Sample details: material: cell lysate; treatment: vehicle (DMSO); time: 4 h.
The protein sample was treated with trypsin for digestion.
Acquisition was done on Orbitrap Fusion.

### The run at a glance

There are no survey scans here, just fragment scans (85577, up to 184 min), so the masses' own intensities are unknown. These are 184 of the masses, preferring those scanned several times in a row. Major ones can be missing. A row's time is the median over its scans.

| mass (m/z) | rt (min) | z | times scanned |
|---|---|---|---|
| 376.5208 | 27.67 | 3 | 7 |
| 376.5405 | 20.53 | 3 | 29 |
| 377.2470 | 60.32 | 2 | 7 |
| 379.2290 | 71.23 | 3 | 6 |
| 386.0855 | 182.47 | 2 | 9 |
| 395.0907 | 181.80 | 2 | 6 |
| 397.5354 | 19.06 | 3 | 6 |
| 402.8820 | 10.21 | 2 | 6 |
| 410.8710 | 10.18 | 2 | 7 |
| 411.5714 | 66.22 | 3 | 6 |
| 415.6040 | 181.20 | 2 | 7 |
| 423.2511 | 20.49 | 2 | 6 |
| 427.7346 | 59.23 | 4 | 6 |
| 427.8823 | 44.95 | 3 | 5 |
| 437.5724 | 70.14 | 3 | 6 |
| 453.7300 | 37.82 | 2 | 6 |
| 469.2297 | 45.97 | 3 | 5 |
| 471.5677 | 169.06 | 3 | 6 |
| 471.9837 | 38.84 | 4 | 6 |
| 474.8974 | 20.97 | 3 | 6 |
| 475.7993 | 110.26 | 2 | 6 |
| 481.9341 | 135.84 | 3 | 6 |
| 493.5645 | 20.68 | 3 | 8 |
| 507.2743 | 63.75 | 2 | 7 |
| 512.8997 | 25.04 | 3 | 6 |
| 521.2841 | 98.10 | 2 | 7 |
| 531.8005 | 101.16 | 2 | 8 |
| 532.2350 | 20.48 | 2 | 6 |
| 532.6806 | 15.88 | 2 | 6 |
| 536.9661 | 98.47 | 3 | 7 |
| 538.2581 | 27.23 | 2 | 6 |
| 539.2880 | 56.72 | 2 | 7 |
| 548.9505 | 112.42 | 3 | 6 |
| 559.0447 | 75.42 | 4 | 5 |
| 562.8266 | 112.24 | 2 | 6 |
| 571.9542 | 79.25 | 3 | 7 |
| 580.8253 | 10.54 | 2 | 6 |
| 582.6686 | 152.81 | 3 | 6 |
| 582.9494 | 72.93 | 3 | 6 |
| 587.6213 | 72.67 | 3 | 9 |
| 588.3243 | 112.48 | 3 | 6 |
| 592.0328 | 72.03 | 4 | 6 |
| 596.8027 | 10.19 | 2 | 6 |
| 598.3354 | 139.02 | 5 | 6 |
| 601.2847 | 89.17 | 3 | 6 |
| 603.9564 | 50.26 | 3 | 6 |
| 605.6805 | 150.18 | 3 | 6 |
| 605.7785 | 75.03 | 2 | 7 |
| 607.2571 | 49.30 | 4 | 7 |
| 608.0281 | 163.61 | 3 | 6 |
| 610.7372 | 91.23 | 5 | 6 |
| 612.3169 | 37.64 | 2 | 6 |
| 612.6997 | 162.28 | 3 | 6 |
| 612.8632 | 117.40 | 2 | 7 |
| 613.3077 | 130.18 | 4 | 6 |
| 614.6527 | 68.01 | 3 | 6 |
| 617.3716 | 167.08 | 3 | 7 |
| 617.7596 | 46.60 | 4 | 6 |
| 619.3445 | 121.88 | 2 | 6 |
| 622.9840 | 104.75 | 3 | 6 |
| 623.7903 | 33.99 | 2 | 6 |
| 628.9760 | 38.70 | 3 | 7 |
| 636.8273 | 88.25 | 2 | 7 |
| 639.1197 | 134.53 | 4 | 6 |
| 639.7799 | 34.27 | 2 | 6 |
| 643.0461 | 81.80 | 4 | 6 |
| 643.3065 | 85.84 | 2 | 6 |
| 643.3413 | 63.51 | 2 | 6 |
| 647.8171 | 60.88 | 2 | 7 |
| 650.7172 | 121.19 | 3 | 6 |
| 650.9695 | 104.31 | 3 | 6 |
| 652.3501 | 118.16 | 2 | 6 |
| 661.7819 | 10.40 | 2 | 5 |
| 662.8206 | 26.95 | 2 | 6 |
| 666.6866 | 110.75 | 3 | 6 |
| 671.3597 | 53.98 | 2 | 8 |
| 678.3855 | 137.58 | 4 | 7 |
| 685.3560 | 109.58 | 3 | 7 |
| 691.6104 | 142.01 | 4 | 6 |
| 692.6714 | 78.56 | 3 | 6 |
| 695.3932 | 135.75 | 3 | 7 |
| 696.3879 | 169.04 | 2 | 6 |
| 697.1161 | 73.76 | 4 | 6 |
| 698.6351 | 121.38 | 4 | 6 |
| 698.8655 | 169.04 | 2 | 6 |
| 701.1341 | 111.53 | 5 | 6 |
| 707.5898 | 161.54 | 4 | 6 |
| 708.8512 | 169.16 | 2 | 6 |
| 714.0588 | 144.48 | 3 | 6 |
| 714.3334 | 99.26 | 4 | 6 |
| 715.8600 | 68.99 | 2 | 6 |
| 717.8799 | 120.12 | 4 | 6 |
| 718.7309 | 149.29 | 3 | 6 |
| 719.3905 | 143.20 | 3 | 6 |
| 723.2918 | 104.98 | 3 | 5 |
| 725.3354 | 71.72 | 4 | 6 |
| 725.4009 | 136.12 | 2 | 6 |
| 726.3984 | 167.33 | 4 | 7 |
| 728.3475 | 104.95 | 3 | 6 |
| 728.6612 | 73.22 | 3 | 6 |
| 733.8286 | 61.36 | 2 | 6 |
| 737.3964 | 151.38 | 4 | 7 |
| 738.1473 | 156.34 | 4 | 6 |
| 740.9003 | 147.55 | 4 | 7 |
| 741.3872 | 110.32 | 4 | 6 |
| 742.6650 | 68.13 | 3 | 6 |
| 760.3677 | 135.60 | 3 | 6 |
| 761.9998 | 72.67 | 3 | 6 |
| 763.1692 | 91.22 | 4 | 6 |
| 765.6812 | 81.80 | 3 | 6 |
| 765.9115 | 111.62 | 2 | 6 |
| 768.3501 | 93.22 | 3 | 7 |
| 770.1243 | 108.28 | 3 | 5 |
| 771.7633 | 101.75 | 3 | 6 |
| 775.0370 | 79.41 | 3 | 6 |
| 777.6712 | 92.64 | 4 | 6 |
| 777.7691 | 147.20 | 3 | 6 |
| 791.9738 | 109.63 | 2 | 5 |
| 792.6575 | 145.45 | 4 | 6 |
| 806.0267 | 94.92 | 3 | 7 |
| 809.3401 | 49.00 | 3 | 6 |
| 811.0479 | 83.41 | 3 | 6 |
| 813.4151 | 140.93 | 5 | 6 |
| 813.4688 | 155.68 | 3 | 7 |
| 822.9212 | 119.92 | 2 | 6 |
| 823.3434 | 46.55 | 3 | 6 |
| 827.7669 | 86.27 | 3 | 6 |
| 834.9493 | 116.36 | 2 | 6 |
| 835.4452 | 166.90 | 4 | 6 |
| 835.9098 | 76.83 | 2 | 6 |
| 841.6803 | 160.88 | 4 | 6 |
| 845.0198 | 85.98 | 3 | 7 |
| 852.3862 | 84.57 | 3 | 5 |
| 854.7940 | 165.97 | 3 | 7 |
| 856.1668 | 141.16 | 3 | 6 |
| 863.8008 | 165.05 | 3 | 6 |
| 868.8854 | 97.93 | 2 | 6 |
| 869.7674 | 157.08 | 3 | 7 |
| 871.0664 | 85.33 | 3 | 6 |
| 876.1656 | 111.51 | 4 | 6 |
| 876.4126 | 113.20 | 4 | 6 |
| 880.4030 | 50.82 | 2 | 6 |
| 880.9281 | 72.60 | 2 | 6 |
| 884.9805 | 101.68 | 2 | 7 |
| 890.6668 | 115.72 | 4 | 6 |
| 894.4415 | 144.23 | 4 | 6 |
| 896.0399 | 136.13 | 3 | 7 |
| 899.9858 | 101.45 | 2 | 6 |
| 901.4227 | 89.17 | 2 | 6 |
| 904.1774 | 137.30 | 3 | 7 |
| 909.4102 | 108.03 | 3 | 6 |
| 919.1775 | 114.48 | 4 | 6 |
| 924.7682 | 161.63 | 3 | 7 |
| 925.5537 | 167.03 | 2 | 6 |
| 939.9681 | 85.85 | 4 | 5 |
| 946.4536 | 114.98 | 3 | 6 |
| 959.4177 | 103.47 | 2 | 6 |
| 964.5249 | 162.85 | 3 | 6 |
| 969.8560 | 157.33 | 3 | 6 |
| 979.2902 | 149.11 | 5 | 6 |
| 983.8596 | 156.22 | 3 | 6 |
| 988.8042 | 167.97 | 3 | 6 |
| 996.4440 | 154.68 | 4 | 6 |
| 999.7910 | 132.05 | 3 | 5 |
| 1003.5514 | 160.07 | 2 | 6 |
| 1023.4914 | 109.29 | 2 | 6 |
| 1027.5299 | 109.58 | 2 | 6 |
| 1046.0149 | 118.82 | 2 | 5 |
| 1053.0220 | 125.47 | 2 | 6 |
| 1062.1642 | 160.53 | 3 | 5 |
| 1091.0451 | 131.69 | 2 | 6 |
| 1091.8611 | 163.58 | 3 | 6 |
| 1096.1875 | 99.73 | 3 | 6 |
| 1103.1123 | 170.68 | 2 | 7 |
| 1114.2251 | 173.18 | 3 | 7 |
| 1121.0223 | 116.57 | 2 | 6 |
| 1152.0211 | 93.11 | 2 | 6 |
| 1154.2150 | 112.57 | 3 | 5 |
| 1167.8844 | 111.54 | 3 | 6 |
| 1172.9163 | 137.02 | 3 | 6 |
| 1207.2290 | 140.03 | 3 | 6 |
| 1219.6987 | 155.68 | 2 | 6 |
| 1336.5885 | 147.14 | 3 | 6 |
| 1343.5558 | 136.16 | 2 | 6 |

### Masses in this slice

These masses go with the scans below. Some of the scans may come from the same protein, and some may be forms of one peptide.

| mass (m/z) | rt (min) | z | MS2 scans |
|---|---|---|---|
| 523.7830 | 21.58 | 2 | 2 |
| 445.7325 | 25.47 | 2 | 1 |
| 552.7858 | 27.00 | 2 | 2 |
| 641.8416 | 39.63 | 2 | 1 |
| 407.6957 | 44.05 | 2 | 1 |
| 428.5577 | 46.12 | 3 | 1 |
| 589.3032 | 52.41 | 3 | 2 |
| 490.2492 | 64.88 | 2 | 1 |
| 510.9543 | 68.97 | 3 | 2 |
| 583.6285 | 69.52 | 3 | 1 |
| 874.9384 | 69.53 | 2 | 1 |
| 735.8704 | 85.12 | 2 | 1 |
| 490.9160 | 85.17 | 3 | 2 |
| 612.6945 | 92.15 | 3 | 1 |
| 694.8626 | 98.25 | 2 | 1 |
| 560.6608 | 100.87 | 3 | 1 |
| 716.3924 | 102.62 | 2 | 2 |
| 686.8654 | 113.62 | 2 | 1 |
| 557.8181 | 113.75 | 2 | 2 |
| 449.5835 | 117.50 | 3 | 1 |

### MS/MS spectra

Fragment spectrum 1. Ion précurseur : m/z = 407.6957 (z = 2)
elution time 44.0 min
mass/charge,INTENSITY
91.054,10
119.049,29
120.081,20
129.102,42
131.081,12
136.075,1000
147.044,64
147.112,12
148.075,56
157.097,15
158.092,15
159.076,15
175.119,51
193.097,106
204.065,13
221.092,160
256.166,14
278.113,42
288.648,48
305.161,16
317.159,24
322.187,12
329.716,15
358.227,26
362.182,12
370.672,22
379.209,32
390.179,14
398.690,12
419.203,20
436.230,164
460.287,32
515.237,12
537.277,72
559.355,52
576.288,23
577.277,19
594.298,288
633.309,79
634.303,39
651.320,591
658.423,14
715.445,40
Top candidate: YGGTGGFR
Conf.: 99%
Alternatives: none close
From: DNA-directed RNA polymerase subunit beta' (rpoC, A0AA41K4W1, Enterocloster citroniae)
Fragment matches:
ion	m/z
immonium F	120.081
internal-GT-CO	131.081
immonium Y	136.075
y1-NH3	158.092
internal-GT	159.076
y1	175.119
a2	193.097
b2	221.092
b3	278.113
y6-H2O^2	288.648
y2-NH3	305.161
y7-H2O^2	317.159
y2	322.187
y3-NH3	362.182
y3	379.209
parent-H2O^2	398.690
y4-NH3	419.203
y4	436.230
y5	537.277
y6-H2O	576.288
y6-NH3	577.277
y6	594.298
y7-H2O	633.309
y7	651.320

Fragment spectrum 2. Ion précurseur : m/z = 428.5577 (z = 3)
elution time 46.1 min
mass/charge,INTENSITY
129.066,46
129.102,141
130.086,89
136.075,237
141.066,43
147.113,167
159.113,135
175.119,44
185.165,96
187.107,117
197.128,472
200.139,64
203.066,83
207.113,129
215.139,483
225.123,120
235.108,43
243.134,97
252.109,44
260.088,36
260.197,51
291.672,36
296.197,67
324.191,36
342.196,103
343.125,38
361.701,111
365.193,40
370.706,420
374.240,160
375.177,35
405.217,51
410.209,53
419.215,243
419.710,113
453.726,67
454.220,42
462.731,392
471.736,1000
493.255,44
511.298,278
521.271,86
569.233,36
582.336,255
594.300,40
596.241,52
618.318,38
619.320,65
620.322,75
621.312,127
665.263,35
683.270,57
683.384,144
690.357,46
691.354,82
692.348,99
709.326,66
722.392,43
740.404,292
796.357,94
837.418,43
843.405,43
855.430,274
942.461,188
Top candidate: ELVSN[+0.9840]GTAHNIK
Conf.: 99%
Alternatives: none close
From: DNA-directed RNA polymerase subunit beta' (rpoC, A0AA41K4W1, Enterocloster citroniae)
Fragment matches:
ion	m/z
y1-H2O	129.102
y1-NH3	130.086
y1	147.113
internal-VS-CO	159.113
internal-VS	187.107
internal-SN[+0.9840]	203.066
a2	215.139
b2-H2O	225.123
b2	243.134
internal-HN	252.109
internal-SN[+0.9840]G	260.088
y2	260.197
y5^2	291.672
b3-H2O	324.191
y7-H2O^2	361.701
internal-HNI	365.193
y7^2	370.706
y3	374.240
y8-H2O^2	419.215
y8-NH3^2	419.710
y9-H2O^2	462.731
y9^2	471.736
y4	511.298
y10^2	521.271
y5	582.336
y6	683.384
y7-H2O	722.392
y7	740.404
y8-H2O	837.418
y8	855.430
y9	942.461

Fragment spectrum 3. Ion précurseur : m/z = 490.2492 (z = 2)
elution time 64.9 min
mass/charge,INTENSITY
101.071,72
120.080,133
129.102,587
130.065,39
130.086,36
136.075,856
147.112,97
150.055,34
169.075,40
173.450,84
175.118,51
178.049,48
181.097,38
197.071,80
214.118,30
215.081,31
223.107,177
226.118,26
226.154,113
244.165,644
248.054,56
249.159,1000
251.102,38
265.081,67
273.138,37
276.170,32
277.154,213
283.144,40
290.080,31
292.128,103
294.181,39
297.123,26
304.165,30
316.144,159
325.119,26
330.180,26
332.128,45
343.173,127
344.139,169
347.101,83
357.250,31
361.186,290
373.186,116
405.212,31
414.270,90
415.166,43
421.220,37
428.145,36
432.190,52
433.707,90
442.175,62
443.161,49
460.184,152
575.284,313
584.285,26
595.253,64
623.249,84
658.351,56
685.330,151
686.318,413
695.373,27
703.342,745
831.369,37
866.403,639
Top candidate: IYQC[+58.0055]GLPK
Conf.: 90%
Alternatives: none close
From: DNA-directed RNA polymerase subunit beta' (rpoC, A0AA41K4W1, Enterocloster citroniae)
Fragment matches:
ion	m/z
immonium Q	101.071
y1-H2O	129.102
y1-NH3	130.086
immonium Y	136.075
y1	147.112
y2-H2O	226.154
y2	244.165
a2	249.159
b2	277.154
internal-QC[+58.0055]	290.080
internal-YQ	292.128
internal-C[+58.0055]GL	332.128
internal-QC[+58.0055]G	347.101
y3	357.250
b3	405.212
y4	414.270
y7^2	433.707
internal-QC[+58.0055]GL	460.184
y5	575.284
a5	595.253
b5	623.249
y6-NH3	686.318
y6	703.342
y7	866.403

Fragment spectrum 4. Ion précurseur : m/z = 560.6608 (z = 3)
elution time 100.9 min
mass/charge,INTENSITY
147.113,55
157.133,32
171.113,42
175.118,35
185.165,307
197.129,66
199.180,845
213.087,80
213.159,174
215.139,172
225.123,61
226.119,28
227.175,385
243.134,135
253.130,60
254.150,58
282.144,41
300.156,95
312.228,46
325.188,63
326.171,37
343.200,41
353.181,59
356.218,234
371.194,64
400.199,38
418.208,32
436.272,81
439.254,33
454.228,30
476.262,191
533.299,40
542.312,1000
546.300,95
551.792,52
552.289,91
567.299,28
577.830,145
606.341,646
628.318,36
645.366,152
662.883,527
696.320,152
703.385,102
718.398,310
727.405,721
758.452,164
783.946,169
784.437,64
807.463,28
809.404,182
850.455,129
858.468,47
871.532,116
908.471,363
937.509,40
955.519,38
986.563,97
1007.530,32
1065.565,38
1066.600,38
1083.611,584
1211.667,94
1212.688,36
Top candidate: LLELGAPDIIVRNEK
Conf.: 99%
Alternatives: none close
From: DNA-directed RNA polymerase subunit beta' (rpoC, A0AA41K4W1, Enterocloster citroniae)
Fragment matches:
ion	m/z
y1	147.113
internal-LG	171.113
internal-IV-CO	185.165
a2	199.180
internal-PD	213.087
internal-IV	213.159
internal-LE-CO	215.139
internal-LE-H2O	225.123
internal-GAP	226.119
b2	227.175
internal-LE	243.134
internal-ELG-H2O	282.144
internal-ELG	300.156
internal-PDI	326.171
b3	356.218
internal-ELGA	371.194
y7^2	436.272
internal-PDII	439.254
y9^2	542.312
y4	546.300
y10^2	577.830
y11^2	606.341
y5	645.366
y12^2	662.883
y13-H2O^2	718.398
y13^2	727.405
y6	758.452
y14^2	783.946
y7	871.532
y8	986.563
y9	1083.611
y11	1211.667

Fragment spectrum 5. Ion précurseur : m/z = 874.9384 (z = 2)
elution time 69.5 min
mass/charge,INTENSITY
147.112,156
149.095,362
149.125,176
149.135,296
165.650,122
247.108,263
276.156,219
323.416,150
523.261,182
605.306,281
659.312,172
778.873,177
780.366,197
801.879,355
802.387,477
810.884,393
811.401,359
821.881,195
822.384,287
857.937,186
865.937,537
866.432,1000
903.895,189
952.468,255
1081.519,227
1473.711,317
Top candidate: [-17.0265]-QVLSEKEYREEVEK
Conf.: 90%
Alternatives: none close
From: DNA-directed RNA polymerase subunit beta' (rpoC, A0AA41K4W1, Enterocloster citroniae)
Fragment matches:
ion	m/z
y1	147.112
y2	276.156
y9^2	605.306
b7-NH3	780.366
b13^2	801.879
b13^2 iso1	802.387
parent-H2O^2	865.937
parent-NH3^2	866.432
y7	952.468
y8	1081.519
b12	1473.711

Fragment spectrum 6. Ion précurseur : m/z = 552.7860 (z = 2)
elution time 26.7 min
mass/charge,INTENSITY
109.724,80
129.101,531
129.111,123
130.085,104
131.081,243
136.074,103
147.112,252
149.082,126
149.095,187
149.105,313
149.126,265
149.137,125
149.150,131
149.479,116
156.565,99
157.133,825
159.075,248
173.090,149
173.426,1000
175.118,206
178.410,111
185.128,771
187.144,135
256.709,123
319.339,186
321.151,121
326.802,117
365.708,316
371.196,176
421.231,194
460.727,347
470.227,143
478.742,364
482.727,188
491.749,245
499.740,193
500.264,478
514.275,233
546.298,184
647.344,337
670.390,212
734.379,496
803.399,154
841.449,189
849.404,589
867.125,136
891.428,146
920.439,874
Top candidate: ALADSTGQK[+58.0055]R
Conf.: 70%
Alternatives: none close
From: DNA-directed RNA polymerase subunit beta' (rpoC, A0AA41K4W1, Enterocloster citroniae), if the peptide is right
Fragment matches:
ion	m/z
a2	157.133
y1	175.118
b2	185.128
y8^2	460.727
y4	546.298
y5	647.344
y6	734.379
y7	849.404
y8	920.439

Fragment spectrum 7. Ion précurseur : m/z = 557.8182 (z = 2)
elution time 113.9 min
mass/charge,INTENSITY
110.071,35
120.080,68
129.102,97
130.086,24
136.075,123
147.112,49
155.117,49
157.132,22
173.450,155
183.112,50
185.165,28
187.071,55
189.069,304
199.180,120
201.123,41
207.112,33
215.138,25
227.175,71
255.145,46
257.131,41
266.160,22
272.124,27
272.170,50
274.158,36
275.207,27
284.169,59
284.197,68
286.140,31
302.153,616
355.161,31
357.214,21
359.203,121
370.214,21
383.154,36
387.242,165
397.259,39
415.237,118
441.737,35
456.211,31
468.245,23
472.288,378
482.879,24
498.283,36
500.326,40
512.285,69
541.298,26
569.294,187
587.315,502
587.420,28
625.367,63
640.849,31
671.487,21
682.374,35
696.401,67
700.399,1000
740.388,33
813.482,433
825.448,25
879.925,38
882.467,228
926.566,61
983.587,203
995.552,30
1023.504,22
Top candidate: MGLILDISPR
Conf.: 99%
Alternatives: none close
From: DNA-directed RNA polymerase subunit beta' (rpoC, A0AA41K4W1, Enterocloster citroniae)
Fragment matches:
ion	m/z
internal-IS-H2O	183.112
b2	189.069
internal-LI-CO	199.180
internal-IS	201.123
internal-LI	227.175
y2-NH3	255.145
y2	272.170
a3	274.158
internal-GLI	284.197
b3	302.153
y3	359.203
a4	387.242
b4	415.237
y4	472.288
y5	587.315
y6	700.399
y7	813.482
b8-H2O	825.448
y8	926.566
y9	983.587

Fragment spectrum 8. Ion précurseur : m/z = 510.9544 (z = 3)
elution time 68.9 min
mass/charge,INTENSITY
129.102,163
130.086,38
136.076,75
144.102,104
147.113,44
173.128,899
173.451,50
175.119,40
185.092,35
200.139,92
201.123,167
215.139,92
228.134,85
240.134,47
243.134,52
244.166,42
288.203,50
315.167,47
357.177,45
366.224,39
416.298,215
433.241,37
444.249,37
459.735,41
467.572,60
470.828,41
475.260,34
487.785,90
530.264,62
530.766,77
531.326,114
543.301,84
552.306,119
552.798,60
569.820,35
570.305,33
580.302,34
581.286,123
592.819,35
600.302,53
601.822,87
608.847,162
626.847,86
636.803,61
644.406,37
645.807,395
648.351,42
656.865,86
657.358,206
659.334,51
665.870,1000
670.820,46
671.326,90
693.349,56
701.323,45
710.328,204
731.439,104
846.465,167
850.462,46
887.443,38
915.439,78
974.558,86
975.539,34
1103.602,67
Top candidate: SINLEKDSLDLRK
Conf.: 99%
Alternatives: none close
From: DNA-directed RNA polymerase subunit beta' (rpoC, A0AA41K4W1, Enterocloster citroniae)
Fragment matches:
ion	m/z
y1-H2O	129.102
y1-NH3	130.086
y1	147.113
a2	173.128
y3-NH3^2	200.139
b2	201.123
internal-LE-CO	215.139
internal-IN	228.134
internal-LE	243.134
b3	315.167
internal-NLE	357.177
y6^2	366.224
y3	416.298
y11^3	444.249
y8^2	487.785
y4	531.326
y9-H2O^2	543.301
y9^2	552.306
y10^2	608.847
y5	644.406
y11-H2O^2	656.865
y11-NH3^2	657.358
y11^2	665.870
y6	731.439
y7	846.465
b8	887.443
y8	974.558
y9	1103.602

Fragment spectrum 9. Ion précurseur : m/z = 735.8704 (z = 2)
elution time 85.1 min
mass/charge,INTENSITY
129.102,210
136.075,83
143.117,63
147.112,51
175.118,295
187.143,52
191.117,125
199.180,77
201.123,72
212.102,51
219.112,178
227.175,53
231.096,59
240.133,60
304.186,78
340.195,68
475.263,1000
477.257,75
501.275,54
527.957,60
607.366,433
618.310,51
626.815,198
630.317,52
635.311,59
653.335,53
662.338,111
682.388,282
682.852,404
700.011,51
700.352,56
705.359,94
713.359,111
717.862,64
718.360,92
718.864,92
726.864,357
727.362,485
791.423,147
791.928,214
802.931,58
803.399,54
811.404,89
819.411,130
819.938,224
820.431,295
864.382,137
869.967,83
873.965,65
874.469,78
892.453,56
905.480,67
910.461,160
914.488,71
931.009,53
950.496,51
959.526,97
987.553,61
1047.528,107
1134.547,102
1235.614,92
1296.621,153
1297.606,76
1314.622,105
Top candidate: FATSDLNDLYRR
Conf.: 99%
Alternatives: none close
From: DNA-directed RNA polymerase subunit beta' (rpoC, A0AA41K4W1, Enterocloster citroniae)
Fragment matches:
ion	m/z
immonium Y	136.075
y1	175.118
a2	191.117
b2	219.112
y7^2	475.263
y3-NH3	477.257
y4	607.366
y10-NH3^2	618.310
y10^2	626.815
b6	635.311
y11-H2O^2	653.335
y11^2	662.338
y5-NH3	705.359
parent-H2O^2	726.864
parent-NH3^2	727.362
y6-NH3	819.411
b8	864.382
y8-NH3	1047.528
y9-NH3	1134.547
y10-NH3	1235.614
b11	1296.621

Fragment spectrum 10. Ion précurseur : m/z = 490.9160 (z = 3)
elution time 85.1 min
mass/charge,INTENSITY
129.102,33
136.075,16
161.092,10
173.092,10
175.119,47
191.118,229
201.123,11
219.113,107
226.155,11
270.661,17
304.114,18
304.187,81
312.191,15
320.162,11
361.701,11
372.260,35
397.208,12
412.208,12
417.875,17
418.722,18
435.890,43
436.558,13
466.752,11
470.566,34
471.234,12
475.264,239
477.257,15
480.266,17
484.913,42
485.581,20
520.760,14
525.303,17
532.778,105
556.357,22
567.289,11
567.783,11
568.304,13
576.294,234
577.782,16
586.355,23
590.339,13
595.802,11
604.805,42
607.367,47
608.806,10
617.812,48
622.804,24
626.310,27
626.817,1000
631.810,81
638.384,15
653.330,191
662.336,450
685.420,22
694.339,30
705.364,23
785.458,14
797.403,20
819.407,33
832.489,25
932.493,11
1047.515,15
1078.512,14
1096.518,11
The same neutral mass as scan 9, at another charge and at about the same time. Recurring here: that scan's b2, y1, y4, y7^2, y10^2 and y11^2.
Top candidate: FATSDLNDLYRR
Conf.: 99%
Alternatives: none close
From: DNA-directed RNA polymerase subunit beta' (rpoC, A0AA41K4W1, Enterocloster citroniae)
Fragment matches:
ion	m/z
immonium Y	136.075
internal-AT	173.092
y1	175.119
a2	191.118
b2	219.113
internal-TSD	304.114
y4^2	304.187
b3	320.162
y5^2	361.701
y6^2	418.722
y7-NH3^2	466.752
y7^2	475.264
y3-NH3	477.257
parent-H2O^3	484.913
y8^2	532.778
y9-H2O^2	567.289
y9-NH3^2	567.783
y9^2	576.294
y4-NH3	590.339
y4	607.367
y10-H2O^2	617.812
y10^2	626.817
y11-H2O^2	653.330
y11^2	662.336
y5-NH3	705.364
y6-NH3	819.407
y7-NH3	932.493
y8-NH3	1047.515
Further peaks fit a co-eluting peptide: KLPDAIFVVDPKK (3+, m/z 490.63): y3 372.260, b5 525.303, y5 586.355, b6 638.384, y6 685.420, b7 785.458, y7 832.489

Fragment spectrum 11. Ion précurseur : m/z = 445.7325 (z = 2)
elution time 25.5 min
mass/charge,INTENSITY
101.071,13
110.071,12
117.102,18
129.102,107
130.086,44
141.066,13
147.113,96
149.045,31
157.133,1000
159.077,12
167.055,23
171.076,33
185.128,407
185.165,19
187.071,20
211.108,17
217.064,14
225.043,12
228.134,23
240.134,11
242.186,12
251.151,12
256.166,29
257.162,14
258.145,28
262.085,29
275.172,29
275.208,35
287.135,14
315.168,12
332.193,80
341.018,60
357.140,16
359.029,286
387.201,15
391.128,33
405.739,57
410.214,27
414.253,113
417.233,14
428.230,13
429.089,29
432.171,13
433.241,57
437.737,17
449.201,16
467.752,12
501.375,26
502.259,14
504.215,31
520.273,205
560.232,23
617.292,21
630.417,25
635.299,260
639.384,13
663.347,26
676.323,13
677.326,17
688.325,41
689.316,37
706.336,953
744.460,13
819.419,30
Top candidate: ALADSTGQK
Conf.: 99%
Alternatives: none close
From: DNA-directed RNA polymerase subunit beta' (rpoC, A0AA41K4W1, Enterocloster citroniae)
Fragment matches:
ion	m/z
immonium Q	101.071
y1-H2O	129.102
y1-NH3	130.086
internal-TG-H2O	141.066
y1	147.113
a2	157.133
internal-TG	159.077
b2	185.128
internal-AD	187.071
b3	256.166
y2-H2O	257.162
y2-NH3	258.145
y2	275.172
internal-TGQ	287.135
y3-NH3	315.168
y3	332.193
y8^2	410.214
y4	433.241
y5-H2O	502.259
y5	520.273
y6-H2O	617.292
y6	635.299
y7-H2O	688.325
y7-NH3	689.316
y7	706.336
y8	819.419

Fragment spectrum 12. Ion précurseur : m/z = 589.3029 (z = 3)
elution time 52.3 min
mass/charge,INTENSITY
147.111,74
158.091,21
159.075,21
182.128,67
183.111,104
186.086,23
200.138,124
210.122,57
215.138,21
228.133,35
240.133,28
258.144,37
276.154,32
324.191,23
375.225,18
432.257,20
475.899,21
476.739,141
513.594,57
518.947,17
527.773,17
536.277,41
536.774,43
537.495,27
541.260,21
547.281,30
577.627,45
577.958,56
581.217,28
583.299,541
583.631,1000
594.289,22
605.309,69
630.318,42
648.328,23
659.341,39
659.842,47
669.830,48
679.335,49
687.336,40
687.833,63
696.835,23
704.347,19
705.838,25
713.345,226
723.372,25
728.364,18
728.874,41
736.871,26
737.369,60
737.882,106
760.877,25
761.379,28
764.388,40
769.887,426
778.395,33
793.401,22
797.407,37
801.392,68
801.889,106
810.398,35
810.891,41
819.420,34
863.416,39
Compared with scan 5, this peptide measures about 17.02 Da heavier. Shared peaks include that scan's y1, y2 and y9^2. Moved by the same mass, divided by the ion's charge: that scan's b13^2 to 810.398.
Top candidate: QVLSEKEYREEVEK
Conf.: 99%
Alternatives: none close
From: DNA-directed RNA polymerase subunit beta' (rpoC, A0AA41K4W1, Enterocloster citroniae)
Fragment matches:
ion	m/z
y1	147.111
a2	200.138
b2-H2O	210.122
b2	228.133
y2-H2O	258.144
y2	276.154
b3-NH3	324.191
y3	375.225
y11^3	475.899
y7^2	476.739
y12^3	513.594
y8^2	541.260
parent-H2O^3	583.299
parent-NH3^3	583.631
y9^2	605.309
y10^2	669.830
b11-H2O^2	687.336
b11-NH3^2	687.833
y11^2	713.345
b12-H2O^2	736.871
b12-NH3^2	737.369
y12-H2O^2	760.877
y12-NH3^2	761.379
y12^2	769.887
b7-NH3	797.407
b13-H2O^2	801.392
b13-NH3^2	801.889
b13^2	810.398
y13^2	819.420

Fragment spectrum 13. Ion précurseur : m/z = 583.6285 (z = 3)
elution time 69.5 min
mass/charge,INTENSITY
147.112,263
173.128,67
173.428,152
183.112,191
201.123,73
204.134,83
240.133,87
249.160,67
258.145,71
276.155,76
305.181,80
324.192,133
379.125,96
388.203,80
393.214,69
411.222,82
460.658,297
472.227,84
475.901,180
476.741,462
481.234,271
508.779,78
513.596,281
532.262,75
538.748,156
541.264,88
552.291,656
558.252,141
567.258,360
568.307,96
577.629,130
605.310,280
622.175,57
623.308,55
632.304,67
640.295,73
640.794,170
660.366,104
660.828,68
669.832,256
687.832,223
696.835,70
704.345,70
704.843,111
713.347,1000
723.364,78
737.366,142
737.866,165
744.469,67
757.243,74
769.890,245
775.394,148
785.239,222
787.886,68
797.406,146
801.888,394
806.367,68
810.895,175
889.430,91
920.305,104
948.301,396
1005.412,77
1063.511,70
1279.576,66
Same neutral mass as scan 5, at another charge and at about the same time. Recurring here: that scan's b13^2, y1, y2 and y9^2.
Top candidate: [-17.0265]-QVLSEKEYREEVEK
Conf.: 99%
Alternatives: none close
From: DNA-directed RNA polymerase subunit beta' (rpoC, A0AA41K4W1, Enterocloster citroniae)
Fragment matches:
ion	m/z
y1	147.112
internal-LS-CO	173.128
a2	183.112
internal-LS	201.123
y2-H2O	258.145
y2	276.155
b3	324.192
b4-H2O	393.214
b4	411.222
b8-NH3^2	472.227
y11^3	475.901
y7^2	476.741
y12^3	513.596
y8-H2O^2	532.262
y8^2	541.264
parent-H2O^3	577.629
y9^2	605.310
b10^2	623.308
y10-H2O^2	660.828
y10^2	669.832
b11^2	687.832
y11-H2O^2	704.345
y11-H2O^2 iso1	704.843
y11^2	713.347
b12^2	737.366
b12^2 iso1	737.866
y12^2	769.890
b7	797.406
b13^2	801.888
y8-H2O	1063.511

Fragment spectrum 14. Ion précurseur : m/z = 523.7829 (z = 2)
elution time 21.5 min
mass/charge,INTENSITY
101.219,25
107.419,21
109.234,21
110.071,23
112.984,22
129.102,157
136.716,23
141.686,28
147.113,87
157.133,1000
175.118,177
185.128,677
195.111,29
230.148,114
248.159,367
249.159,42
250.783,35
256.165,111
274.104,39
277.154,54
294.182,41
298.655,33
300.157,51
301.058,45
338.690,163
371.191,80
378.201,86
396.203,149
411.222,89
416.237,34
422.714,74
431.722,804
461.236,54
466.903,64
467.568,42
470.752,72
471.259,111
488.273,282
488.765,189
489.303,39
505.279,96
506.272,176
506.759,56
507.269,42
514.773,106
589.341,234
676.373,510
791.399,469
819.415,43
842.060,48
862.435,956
Against scan 11, the neutral mass is about 156.10 Da heavier. Shared peaks include scan 11's b2 and b3. Shifted by that mass: that scan's y4 to 589.341 (y5 here), y5 to 676.373 (y6 here), y6 to 791.399 (y7 here), y7 to 862.435 (y8 here).
Top candidate: ALADSTGQKR
Conf.: 99%
Alternatives: none close
From: DNA-directed RNA polymerase subunit beta' (rpoC, A0AA41K4W1, Enterocloster citroniae)
Fragment matches:
ion	m/z
a2	157.133
y1	175.118
b2	185.128
b3	256.165
internal-ADS	274.104
internal-LAD	300.157
y6^2	338.690
b4	371.191
y7^2	396.203
y8-H2O^2	422.714
y8^2	431.722
parent-H2O^2	514.773
y5	589.341
y6	676.373
y7	791.399
y8	862.435

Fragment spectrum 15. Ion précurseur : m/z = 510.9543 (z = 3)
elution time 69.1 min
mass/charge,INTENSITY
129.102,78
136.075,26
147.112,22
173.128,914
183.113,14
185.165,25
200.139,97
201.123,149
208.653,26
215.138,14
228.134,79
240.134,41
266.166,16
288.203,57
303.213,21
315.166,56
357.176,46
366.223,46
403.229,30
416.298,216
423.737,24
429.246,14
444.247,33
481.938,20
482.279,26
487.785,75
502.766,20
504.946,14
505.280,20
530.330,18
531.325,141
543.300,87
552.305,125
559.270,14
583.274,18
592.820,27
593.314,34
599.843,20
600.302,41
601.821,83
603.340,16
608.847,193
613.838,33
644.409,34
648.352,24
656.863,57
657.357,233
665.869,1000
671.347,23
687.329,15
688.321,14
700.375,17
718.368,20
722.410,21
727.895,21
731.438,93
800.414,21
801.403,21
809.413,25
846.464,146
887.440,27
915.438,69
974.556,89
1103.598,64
The same precursor as scan 8 and at about the same time. Shared peaks include that scan's y7, y8, y8^2, y9, y9^2, y10^2, y11^2 and y11^3.
Top candidate: SINLEKDSLDLRK
Conf.: 99%
Alternatives: none close
From: DNA-directed RNA polymerase subunit beta' (rpoC, A0AA41K4W1, Enterocloster citroniae)
Fragment matches:
ion	m/z
y1-H2O	129.102
y1	147.112
a2	173.128
b2-H2O	183.113
y3-NH3^2	200.139
b2	201.123
y3^2	208.653
internal-IN	228.134
y4^2	266.166
y2	303.213
b3	315.166
internal-NLE	357.176
y6^2	366.223
y3	416.298
y7^2	423.737
y11^3	444.247
y8^2	487.785
parent-H2O^3	504.946
parent-NH3^3	505.280
y4	531.325
y9-H2O^2	543.300
y9^2	552.305
y10-H2O^2	599.843
y10^2	608.847
y5	644.409
y11-H2O^2	656.863
y11-NH3^2	657.357
y11^2	665.869
y12^2	722.410
y6	731.438
b7	800.414
y7	846.464
b8	887.440
y8	974.556
y9	1103.598

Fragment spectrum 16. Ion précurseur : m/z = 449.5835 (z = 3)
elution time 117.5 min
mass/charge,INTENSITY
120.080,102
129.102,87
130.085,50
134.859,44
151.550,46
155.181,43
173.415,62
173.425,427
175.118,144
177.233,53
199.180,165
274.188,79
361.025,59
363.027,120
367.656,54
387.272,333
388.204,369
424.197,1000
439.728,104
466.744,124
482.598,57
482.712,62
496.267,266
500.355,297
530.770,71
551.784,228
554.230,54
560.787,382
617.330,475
Against scan 4, the neutral mass is about 333.23 Da lighter. Shifted by that mass, divided by the ion's charge: that scan's y11^2 to 439.728 (y8^2 here), y12^2 to 496.267 (y9^2 here), y13^2 to 560.787 (y10^2 here), y14^2 to 617.330 (y11^2 here).
Top candidate: LLELGAPDIIVR and a calcium ion in place of two protons (+37.947 Da), position not fixed by the fragments
Conf.: 90%
Alternatives: none close
From: DNA-directed RNA polymerase subunit beta' (rpoC, A0AA41K4W1, Enterocloster citroniae)
Fragment matches:
ion	m/z
y1	175.118
a2	199.180
y2	274.188
y3	387.272
y8^2	439.728
y9^2	496.267
y4	500.355
y10-H2O^2	551.784
y10^2	560.787
y11^2	617.330

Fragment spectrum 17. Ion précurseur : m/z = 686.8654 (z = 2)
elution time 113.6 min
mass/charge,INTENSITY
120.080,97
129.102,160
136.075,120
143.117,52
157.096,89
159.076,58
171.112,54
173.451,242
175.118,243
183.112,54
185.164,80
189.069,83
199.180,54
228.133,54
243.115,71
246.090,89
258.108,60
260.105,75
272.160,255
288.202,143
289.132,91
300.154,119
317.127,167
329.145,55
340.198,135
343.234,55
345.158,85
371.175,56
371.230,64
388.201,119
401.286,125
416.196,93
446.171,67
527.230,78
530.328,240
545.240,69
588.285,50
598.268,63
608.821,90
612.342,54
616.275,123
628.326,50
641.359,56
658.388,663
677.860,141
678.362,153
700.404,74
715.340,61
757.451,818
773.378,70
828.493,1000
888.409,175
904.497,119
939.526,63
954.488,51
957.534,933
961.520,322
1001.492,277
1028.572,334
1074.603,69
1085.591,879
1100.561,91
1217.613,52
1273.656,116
Top candidate: VGMGAEAVQELLR
Conf.: 99%
Alternatives: none close
From: DNA-directed RNA polymerase subunit beta' (rpoC, A0AA41K4W1, Enterocloster citroniae)
Fragment matches:
ion	m/z
a2	129.102
internal-AV-CO	143.117
b2	157.096
internal-AV	171.112
y1	175.118
internal-GM	189.069
internal-VQ	228.133
internal-GMG	246.090
internal-QE	258.108
internal-MGA	260.105
y2	288.202
internal-EAV	300.154
internal-GMGA	317.127
internal-GAEA	329.145
b4	345.158
a5	388.201
y3	401.286
b5	416.196
b6-H2O	527.230
y4	530.328
b6	545.240
b7-H2O	598.268
y11^2	608.821
b7	616.275
y12-H2O^2	628.326
y5-NH3	641.359
y5	658.388
parent-H2O^2	677.860
parent-H2O^2 iso1	678.362
b8	715.340
y6	757.451
y7	828.493
y8-H2O	939.526
y8	957.534
y9	1028.572
y10	1085.591
y12	1273.656
Further peaks fit a co-eluting peptide: TGLVIDAYFSGTK (2+, m/z 686.36): b2 159.076, b3 272.160, b4 371.230, y7 773.378, y8 888.409, y9 1001.492, y10 1100.561

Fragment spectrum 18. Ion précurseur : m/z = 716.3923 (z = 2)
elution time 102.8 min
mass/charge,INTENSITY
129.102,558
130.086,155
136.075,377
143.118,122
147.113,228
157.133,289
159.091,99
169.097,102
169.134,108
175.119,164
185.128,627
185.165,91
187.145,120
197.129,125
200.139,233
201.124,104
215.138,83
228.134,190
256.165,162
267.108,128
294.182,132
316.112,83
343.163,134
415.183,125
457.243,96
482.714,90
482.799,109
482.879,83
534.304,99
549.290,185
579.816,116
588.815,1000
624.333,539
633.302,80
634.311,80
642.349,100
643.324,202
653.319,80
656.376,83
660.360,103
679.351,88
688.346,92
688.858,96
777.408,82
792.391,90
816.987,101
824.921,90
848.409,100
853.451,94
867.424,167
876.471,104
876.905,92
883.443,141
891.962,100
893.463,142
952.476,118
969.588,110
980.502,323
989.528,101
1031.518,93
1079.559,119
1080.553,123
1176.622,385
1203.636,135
Top candidate: LAAPVSHIWYFK
Conf.: 99%
Alternatives: none close
From: DNA-directed RNA polymerase subunit beta' (rpoC, A0AA41K4W1, Enterocloster citroniae)
Fragment matches:
ion	m/z
y1-H2O	129.102
y1-NH3	130.086
immonium Y	136.075
y1	147.113
a2	157.133
immonium W	159.091
internal-AP	169.097
internal-PV-CO	169.134
b2	185.128
internal-PV	197.129
b3	256.165
y2	294.182
y3	457.243
internal-PVSHI	534.304
y9-H2O^2	579.816
y9^2	588.815
y10^2	624.333
y4	643.324
y6	893.463
y7	980.502
y8	1079.559
y8 iso1	1080.553
y9	1176.622

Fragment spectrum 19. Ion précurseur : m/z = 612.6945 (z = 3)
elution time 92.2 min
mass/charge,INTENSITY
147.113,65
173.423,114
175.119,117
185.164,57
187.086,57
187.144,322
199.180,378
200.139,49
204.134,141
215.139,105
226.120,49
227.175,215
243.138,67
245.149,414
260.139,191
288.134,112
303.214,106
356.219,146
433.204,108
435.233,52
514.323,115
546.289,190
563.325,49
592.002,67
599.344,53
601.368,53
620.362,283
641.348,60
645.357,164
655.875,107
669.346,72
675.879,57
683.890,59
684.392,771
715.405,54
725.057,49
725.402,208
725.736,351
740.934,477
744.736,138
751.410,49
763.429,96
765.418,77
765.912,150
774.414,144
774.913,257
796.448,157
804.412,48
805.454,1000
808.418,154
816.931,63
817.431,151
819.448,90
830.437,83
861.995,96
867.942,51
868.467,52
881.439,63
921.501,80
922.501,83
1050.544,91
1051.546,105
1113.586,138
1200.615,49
Compared with scan 4, this peptide measures about 156.10 Da heavier. The peaks in common include that scan's b2 and b3. Shifted by that mass, divided by the ion's charge: that scan's y1 to 303.214 (y2 here), y7^2 to 514.323 (y8^2 here), y9^2 to 620.362 (y10^2 here), y10^2 to 655.875 (y11^2 here), y11^2 to 684.392 (y12^2 here).
Top candidate: LLELGAPDIIVRNEKR
Conf.: 99%
Alternatives: none close
From: DNA-directed RNA polymerase subunit beta' (rpoC, A0AA41K4W1, Enterocloster citroniae)
Fragment matches:
ion	m/z
y1	175.119
a2	199.180
internal-GAP	226.120
b2	227.175
y2	303.214
b3	356.219
y8^2	514.323
y9-NH3^2	563.325
y10^2	620.362
y11^2	655.875
y12-NH3^2	675.879
y12^2	684.392
y13^2	740.934
y14-H2O^2	796.448
y14^2	805.454
y15^2	861.995
Further peaks fit a co-eluting peptide: TWPLHSPSVDNVEVVR (3+, m/z 612.32): b2 288.134, y5 601.368, y6 715.405, y7 830.437, y10 1113.586, y11 1200.615

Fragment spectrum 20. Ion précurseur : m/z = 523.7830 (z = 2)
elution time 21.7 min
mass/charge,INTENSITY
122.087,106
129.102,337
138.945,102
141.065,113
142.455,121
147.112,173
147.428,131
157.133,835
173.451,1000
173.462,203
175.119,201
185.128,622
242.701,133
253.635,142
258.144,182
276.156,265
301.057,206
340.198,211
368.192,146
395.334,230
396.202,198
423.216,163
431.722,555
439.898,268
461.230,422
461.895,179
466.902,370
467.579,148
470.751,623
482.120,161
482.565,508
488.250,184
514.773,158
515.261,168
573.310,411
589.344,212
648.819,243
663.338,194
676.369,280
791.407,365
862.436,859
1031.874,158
The same precursor as scan 14 and at about the same time. Recurring here: that scan's b2, y1, y5, y6, y7, y7^2, y8 and y8^2.
Top candidate: ALADSTGQKR
Conf.: 98%
Alternatives: none close
From: DNA-directed RNA polymerase subunit beta' (rpoC, A0AA41K4W1, Enterocloster citroniae)
Fragment matches:
ion	m/z
a2	157.133
y1	175.119
b2	185.128
y7^2	396.202
y8-NH3^2	423.216
y8^2	431.722
parent-H2O^2	514.773
parent-NH3^2	515.261
y5	589.344
y6	676.369
y7	791.407
y8	862.436

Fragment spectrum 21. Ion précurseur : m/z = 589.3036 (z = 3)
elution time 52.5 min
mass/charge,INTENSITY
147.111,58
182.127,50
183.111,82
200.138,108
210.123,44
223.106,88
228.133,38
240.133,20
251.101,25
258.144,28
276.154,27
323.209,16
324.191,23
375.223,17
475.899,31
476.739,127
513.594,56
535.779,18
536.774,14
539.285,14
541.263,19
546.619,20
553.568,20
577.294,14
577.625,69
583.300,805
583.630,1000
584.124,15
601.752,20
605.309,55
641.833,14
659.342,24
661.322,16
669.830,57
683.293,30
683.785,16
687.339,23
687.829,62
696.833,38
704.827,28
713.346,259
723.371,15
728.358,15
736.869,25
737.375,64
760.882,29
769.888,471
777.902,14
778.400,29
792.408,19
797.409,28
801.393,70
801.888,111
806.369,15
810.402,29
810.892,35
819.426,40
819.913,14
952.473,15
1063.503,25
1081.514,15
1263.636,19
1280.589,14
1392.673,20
Same precursor as scan 12 and at about the same time. Shared peaks include that scan's y8^2, y9^2, y10^2, y11^2, y11^3, y12^2, y12^3 and y13^2.
Top candidate: QVLSEKEYREEVEK
Conf.: 99%
Alternatives: none close
From: DNA-directed RNA polymerase subunit beta' (rpoC, A0AA41K4W1, Enterocloster citroniae)
Fragment matches:
ion	m/z
y1	147.111
a2	200.138
b2-H2O	210.123
b2	228.133
y2-H2O	258.144
y2	276.154
b3-H2O	323.209
b3-NH3	324.191
y3	375.223
y11^3	475.899
y7^2	476.739
y12^3	513.594
b5-H2O	539.285
y8^2	541.263
y13^3	546.619
parent-H2O^3	583.300
parent-NH3^3	583.630
y9^2	605.309
y10-NH3^2	661.322
y10^2	669.830
b11-H2O^2	687.339
b11-NH3^2	687.829
y11-NH3^2	704.827
y11^2	713.346
b12-H2O^2	736.869
y12-H2O^2	760.882
y12^2	769.888
b7-NH3	797.409
b13-H2O^2	801.393
b13-NH3^2	801.888
b13^2	810.402
y13^2	819.426
y7	952.473
y8-H2O	1063.503
y8	1081.514

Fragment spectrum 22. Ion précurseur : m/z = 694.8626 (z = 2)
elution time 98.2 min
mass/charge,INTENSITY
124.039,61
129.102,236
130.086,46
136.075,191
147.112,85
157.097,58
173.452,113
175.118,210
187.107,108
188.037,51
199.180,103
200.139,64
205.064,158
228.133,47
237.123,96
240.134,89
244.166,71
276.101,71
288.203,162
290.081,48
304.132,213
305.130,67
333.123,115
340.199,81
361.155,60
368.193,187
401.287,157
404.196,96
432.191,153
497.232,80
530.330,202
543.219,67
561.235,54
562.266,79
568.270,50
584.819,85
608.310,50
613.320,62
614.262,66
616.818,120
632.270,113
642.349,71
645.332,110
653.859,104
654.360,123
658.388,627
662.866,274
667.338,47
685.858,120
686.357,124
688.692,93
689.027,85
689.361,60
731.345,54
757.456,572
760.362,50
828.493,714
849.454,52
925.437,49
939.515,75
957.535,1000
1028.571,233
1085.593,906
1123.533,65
Relative to scan 17, this peptide measures about 15.99 Da heavier. Recurring here: scan 17's y3, y4, y5, y6, y7, y8, y9 and y10. Shifted by that mass: that scan's b4 to 361.155, b5 to 432.191, b6 to 561.235, b7 to 632.270, b8 to 731.345.
Top candidate: VGM[+15.9949]GAEAVQELLR
Conf.: 99%
Alternatives: none close
From: DNA-directed RNA polymerase subunit beta' (rpoC, A0AA41K4W1, Enterocloster citroniae)
Fragment matches:
ion	m/z
a2	129.102
b2	157.097
y1	175.118
internal-VQ-CO	200.139
internal-GM[+15.9949]	205.064
internal-VQ	228.133
b3-CH4SO	240.134
internal-M[+15.9949]GA	276.101
y2	288.203
b3	304.132
internal-GM[+15.9949]GA	333.123
b4	361.155
b5-CH4SO	368.193
y3	401.287
a5	404.196
b5	432.191
b6-CH4SO	497.232
y4	530.330
b6-H2O	543.219
b6	561.235
b7-CH4SO	568.270
y11-CH4SO^2	584.819
y11-NH3^2	608.310
b7-H2O	614.262
y11^2	616.818
b7	632.270
y12^2	645.332
y5	658.388
parent-CH4SO^2	662.866
b8-CH4SO	667.338
parent-H2O^2	685.858
parent-NH3^2	686.357
b8	731.345
y6	757.456
y7	828.493
y8	957.535
y9	1028.571
y10	1085.593

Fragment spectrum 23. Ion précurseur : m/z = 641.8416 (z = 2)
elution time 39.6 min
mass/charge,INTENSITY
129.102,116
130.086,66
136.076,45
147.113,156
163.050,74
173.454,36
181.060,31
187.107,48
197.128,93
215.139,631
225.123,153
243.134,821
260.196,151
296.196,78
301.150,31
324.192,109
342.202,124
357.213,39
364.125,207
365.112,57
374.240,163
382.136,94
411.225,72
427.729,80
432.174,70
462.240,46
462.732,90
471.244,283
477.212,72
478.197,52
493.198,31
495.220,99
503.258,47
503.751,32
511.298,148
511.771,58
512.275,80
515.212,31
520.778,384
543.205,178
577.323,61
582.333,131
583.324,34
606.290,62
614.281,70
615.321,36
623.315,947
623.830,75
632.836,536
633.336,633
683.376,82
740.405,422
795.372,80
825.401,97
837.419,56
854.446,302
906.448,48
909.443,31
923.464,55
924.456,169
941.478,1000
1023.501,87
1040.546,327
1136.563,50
Relative to scan 2, the neutral mass is about 0.98 Da lighter. Recurring here: scan 2's b2, y1, y2, y3, y4, y5, y6 and y7. Moved by the same mass, divided by the ion's charge: scan 2's y8 to 854.446, y9 to 941.478, y9^2 to 471.244, y10^2 to 520.778.
Top candidate: ELVSNGTAHNIK
Conf.: 99%
Alternatives: none close
From: DNA-directed RNA polymerase subunit beta' (rpoC, A0AA41K4W1, Enterocloster citroniae)
Fragment matches:
ion	m/z
y1-H2O	129.102
y1-NH3	130.086
y1	147.113
internal-VS	187.107
a2	215.139
b2-H2O	225.123
b2	243.134
y2	260.196
internal-VSN	301.150
b3-H2O	324.192
b3	342.202
y3-NH3	357.213
y3	374.240
b4-H2O	411.225
y8^2	427.729
y9-H2O^2	462.240
y9-NH3^2	462.732
y9^2	471.244
y4	511.298
y10-H2O^2	511.771
y10^2	520.778
y11^2	577.323
y5	582.333
parent-H2O^2	632.836
parent-H2O^2 iso1	633.336
y6	683.376
y7	740.405
y8-NH3	837.419
y8	854.446
b9	909.443
y9-H2O	923.464
y9-NH3	924.456
y9	941.478
y10	1040.546
b11	1136.563

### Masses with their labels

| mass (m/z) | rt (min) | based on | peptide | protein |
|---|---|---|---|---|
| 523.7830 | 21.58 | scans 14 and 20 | ALADSTGQKR | rpoC |
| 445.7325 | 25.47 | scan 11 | ALADSTGQK | rpoC |
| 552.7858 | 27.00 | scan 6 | ALADSTGQK[+58.0055]R (uncertain) | rpoC, if the peptide is right |
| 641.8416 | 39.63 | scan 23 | ELVSNGTAHNIK | rpoC |
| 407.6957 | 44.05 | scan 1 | YGGTGGFR | rpoC |
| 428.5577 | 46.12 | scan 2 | ELVSN[+0.9840]GTAHNIK | rpoC |
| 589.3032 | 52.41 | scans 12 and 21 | QVLSEKEYREEVEK | rpoC |
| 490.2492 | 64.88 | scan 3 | IYQC[+58.0055]GLPK | rpoC |
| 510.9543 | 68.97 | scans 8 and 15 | SINLEKDSLDLRK | rpoC |
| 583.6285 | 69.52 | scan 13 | [-17.0265]-QVLSEKEYREEVEK | rpoC |
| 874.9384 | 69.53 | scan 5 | [-17.0265]-QVLSEKEYREEVEK | rpoC |
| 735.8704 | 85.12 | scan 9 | FATSDLNDLYRR | rpoC |
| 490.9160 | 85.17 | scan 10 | FATSDLNDLYRR | rpoC |
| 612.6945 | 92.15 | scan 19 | LLELGAPDIIVRNEKR | rpoC |
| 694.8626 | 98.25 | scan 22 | VGM[+15.9949]GAEAVQELLR | rpoC |
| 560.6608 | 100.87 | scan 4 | LLELGAPDIIVRNEK | rpoC |
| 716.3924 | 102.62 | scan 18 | LAAPVSHIWYFK | rpoC |
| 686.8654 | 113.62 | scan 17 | VGMGAEAVQELLR | rpoC |
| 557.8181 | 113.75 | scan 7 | MGLILDISPR | rpoC |
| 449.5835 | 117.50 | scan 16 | LLELGAPDIIVR plus a calcium ion in place of two protons (+37.947 Da), site not determined | rpoC |

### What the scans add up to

- Scans 1, 2, 3, 4, 5, 7, 8, 9, 10, 11, 12, 13, 14, 15, 16, 17, 18, 19, 20, 21, 22 and 23: 14 peptides of DNA-directed RNA polymerase subunit beta' (rpoC, A0AA41K4W1, Enterocloster citroniae). These scans cover residues 103-114, 120-129, 154-211, 257-268, 279-294, 360-367 and 381-392 of its 1231 residues. Scan 6 may belong here too.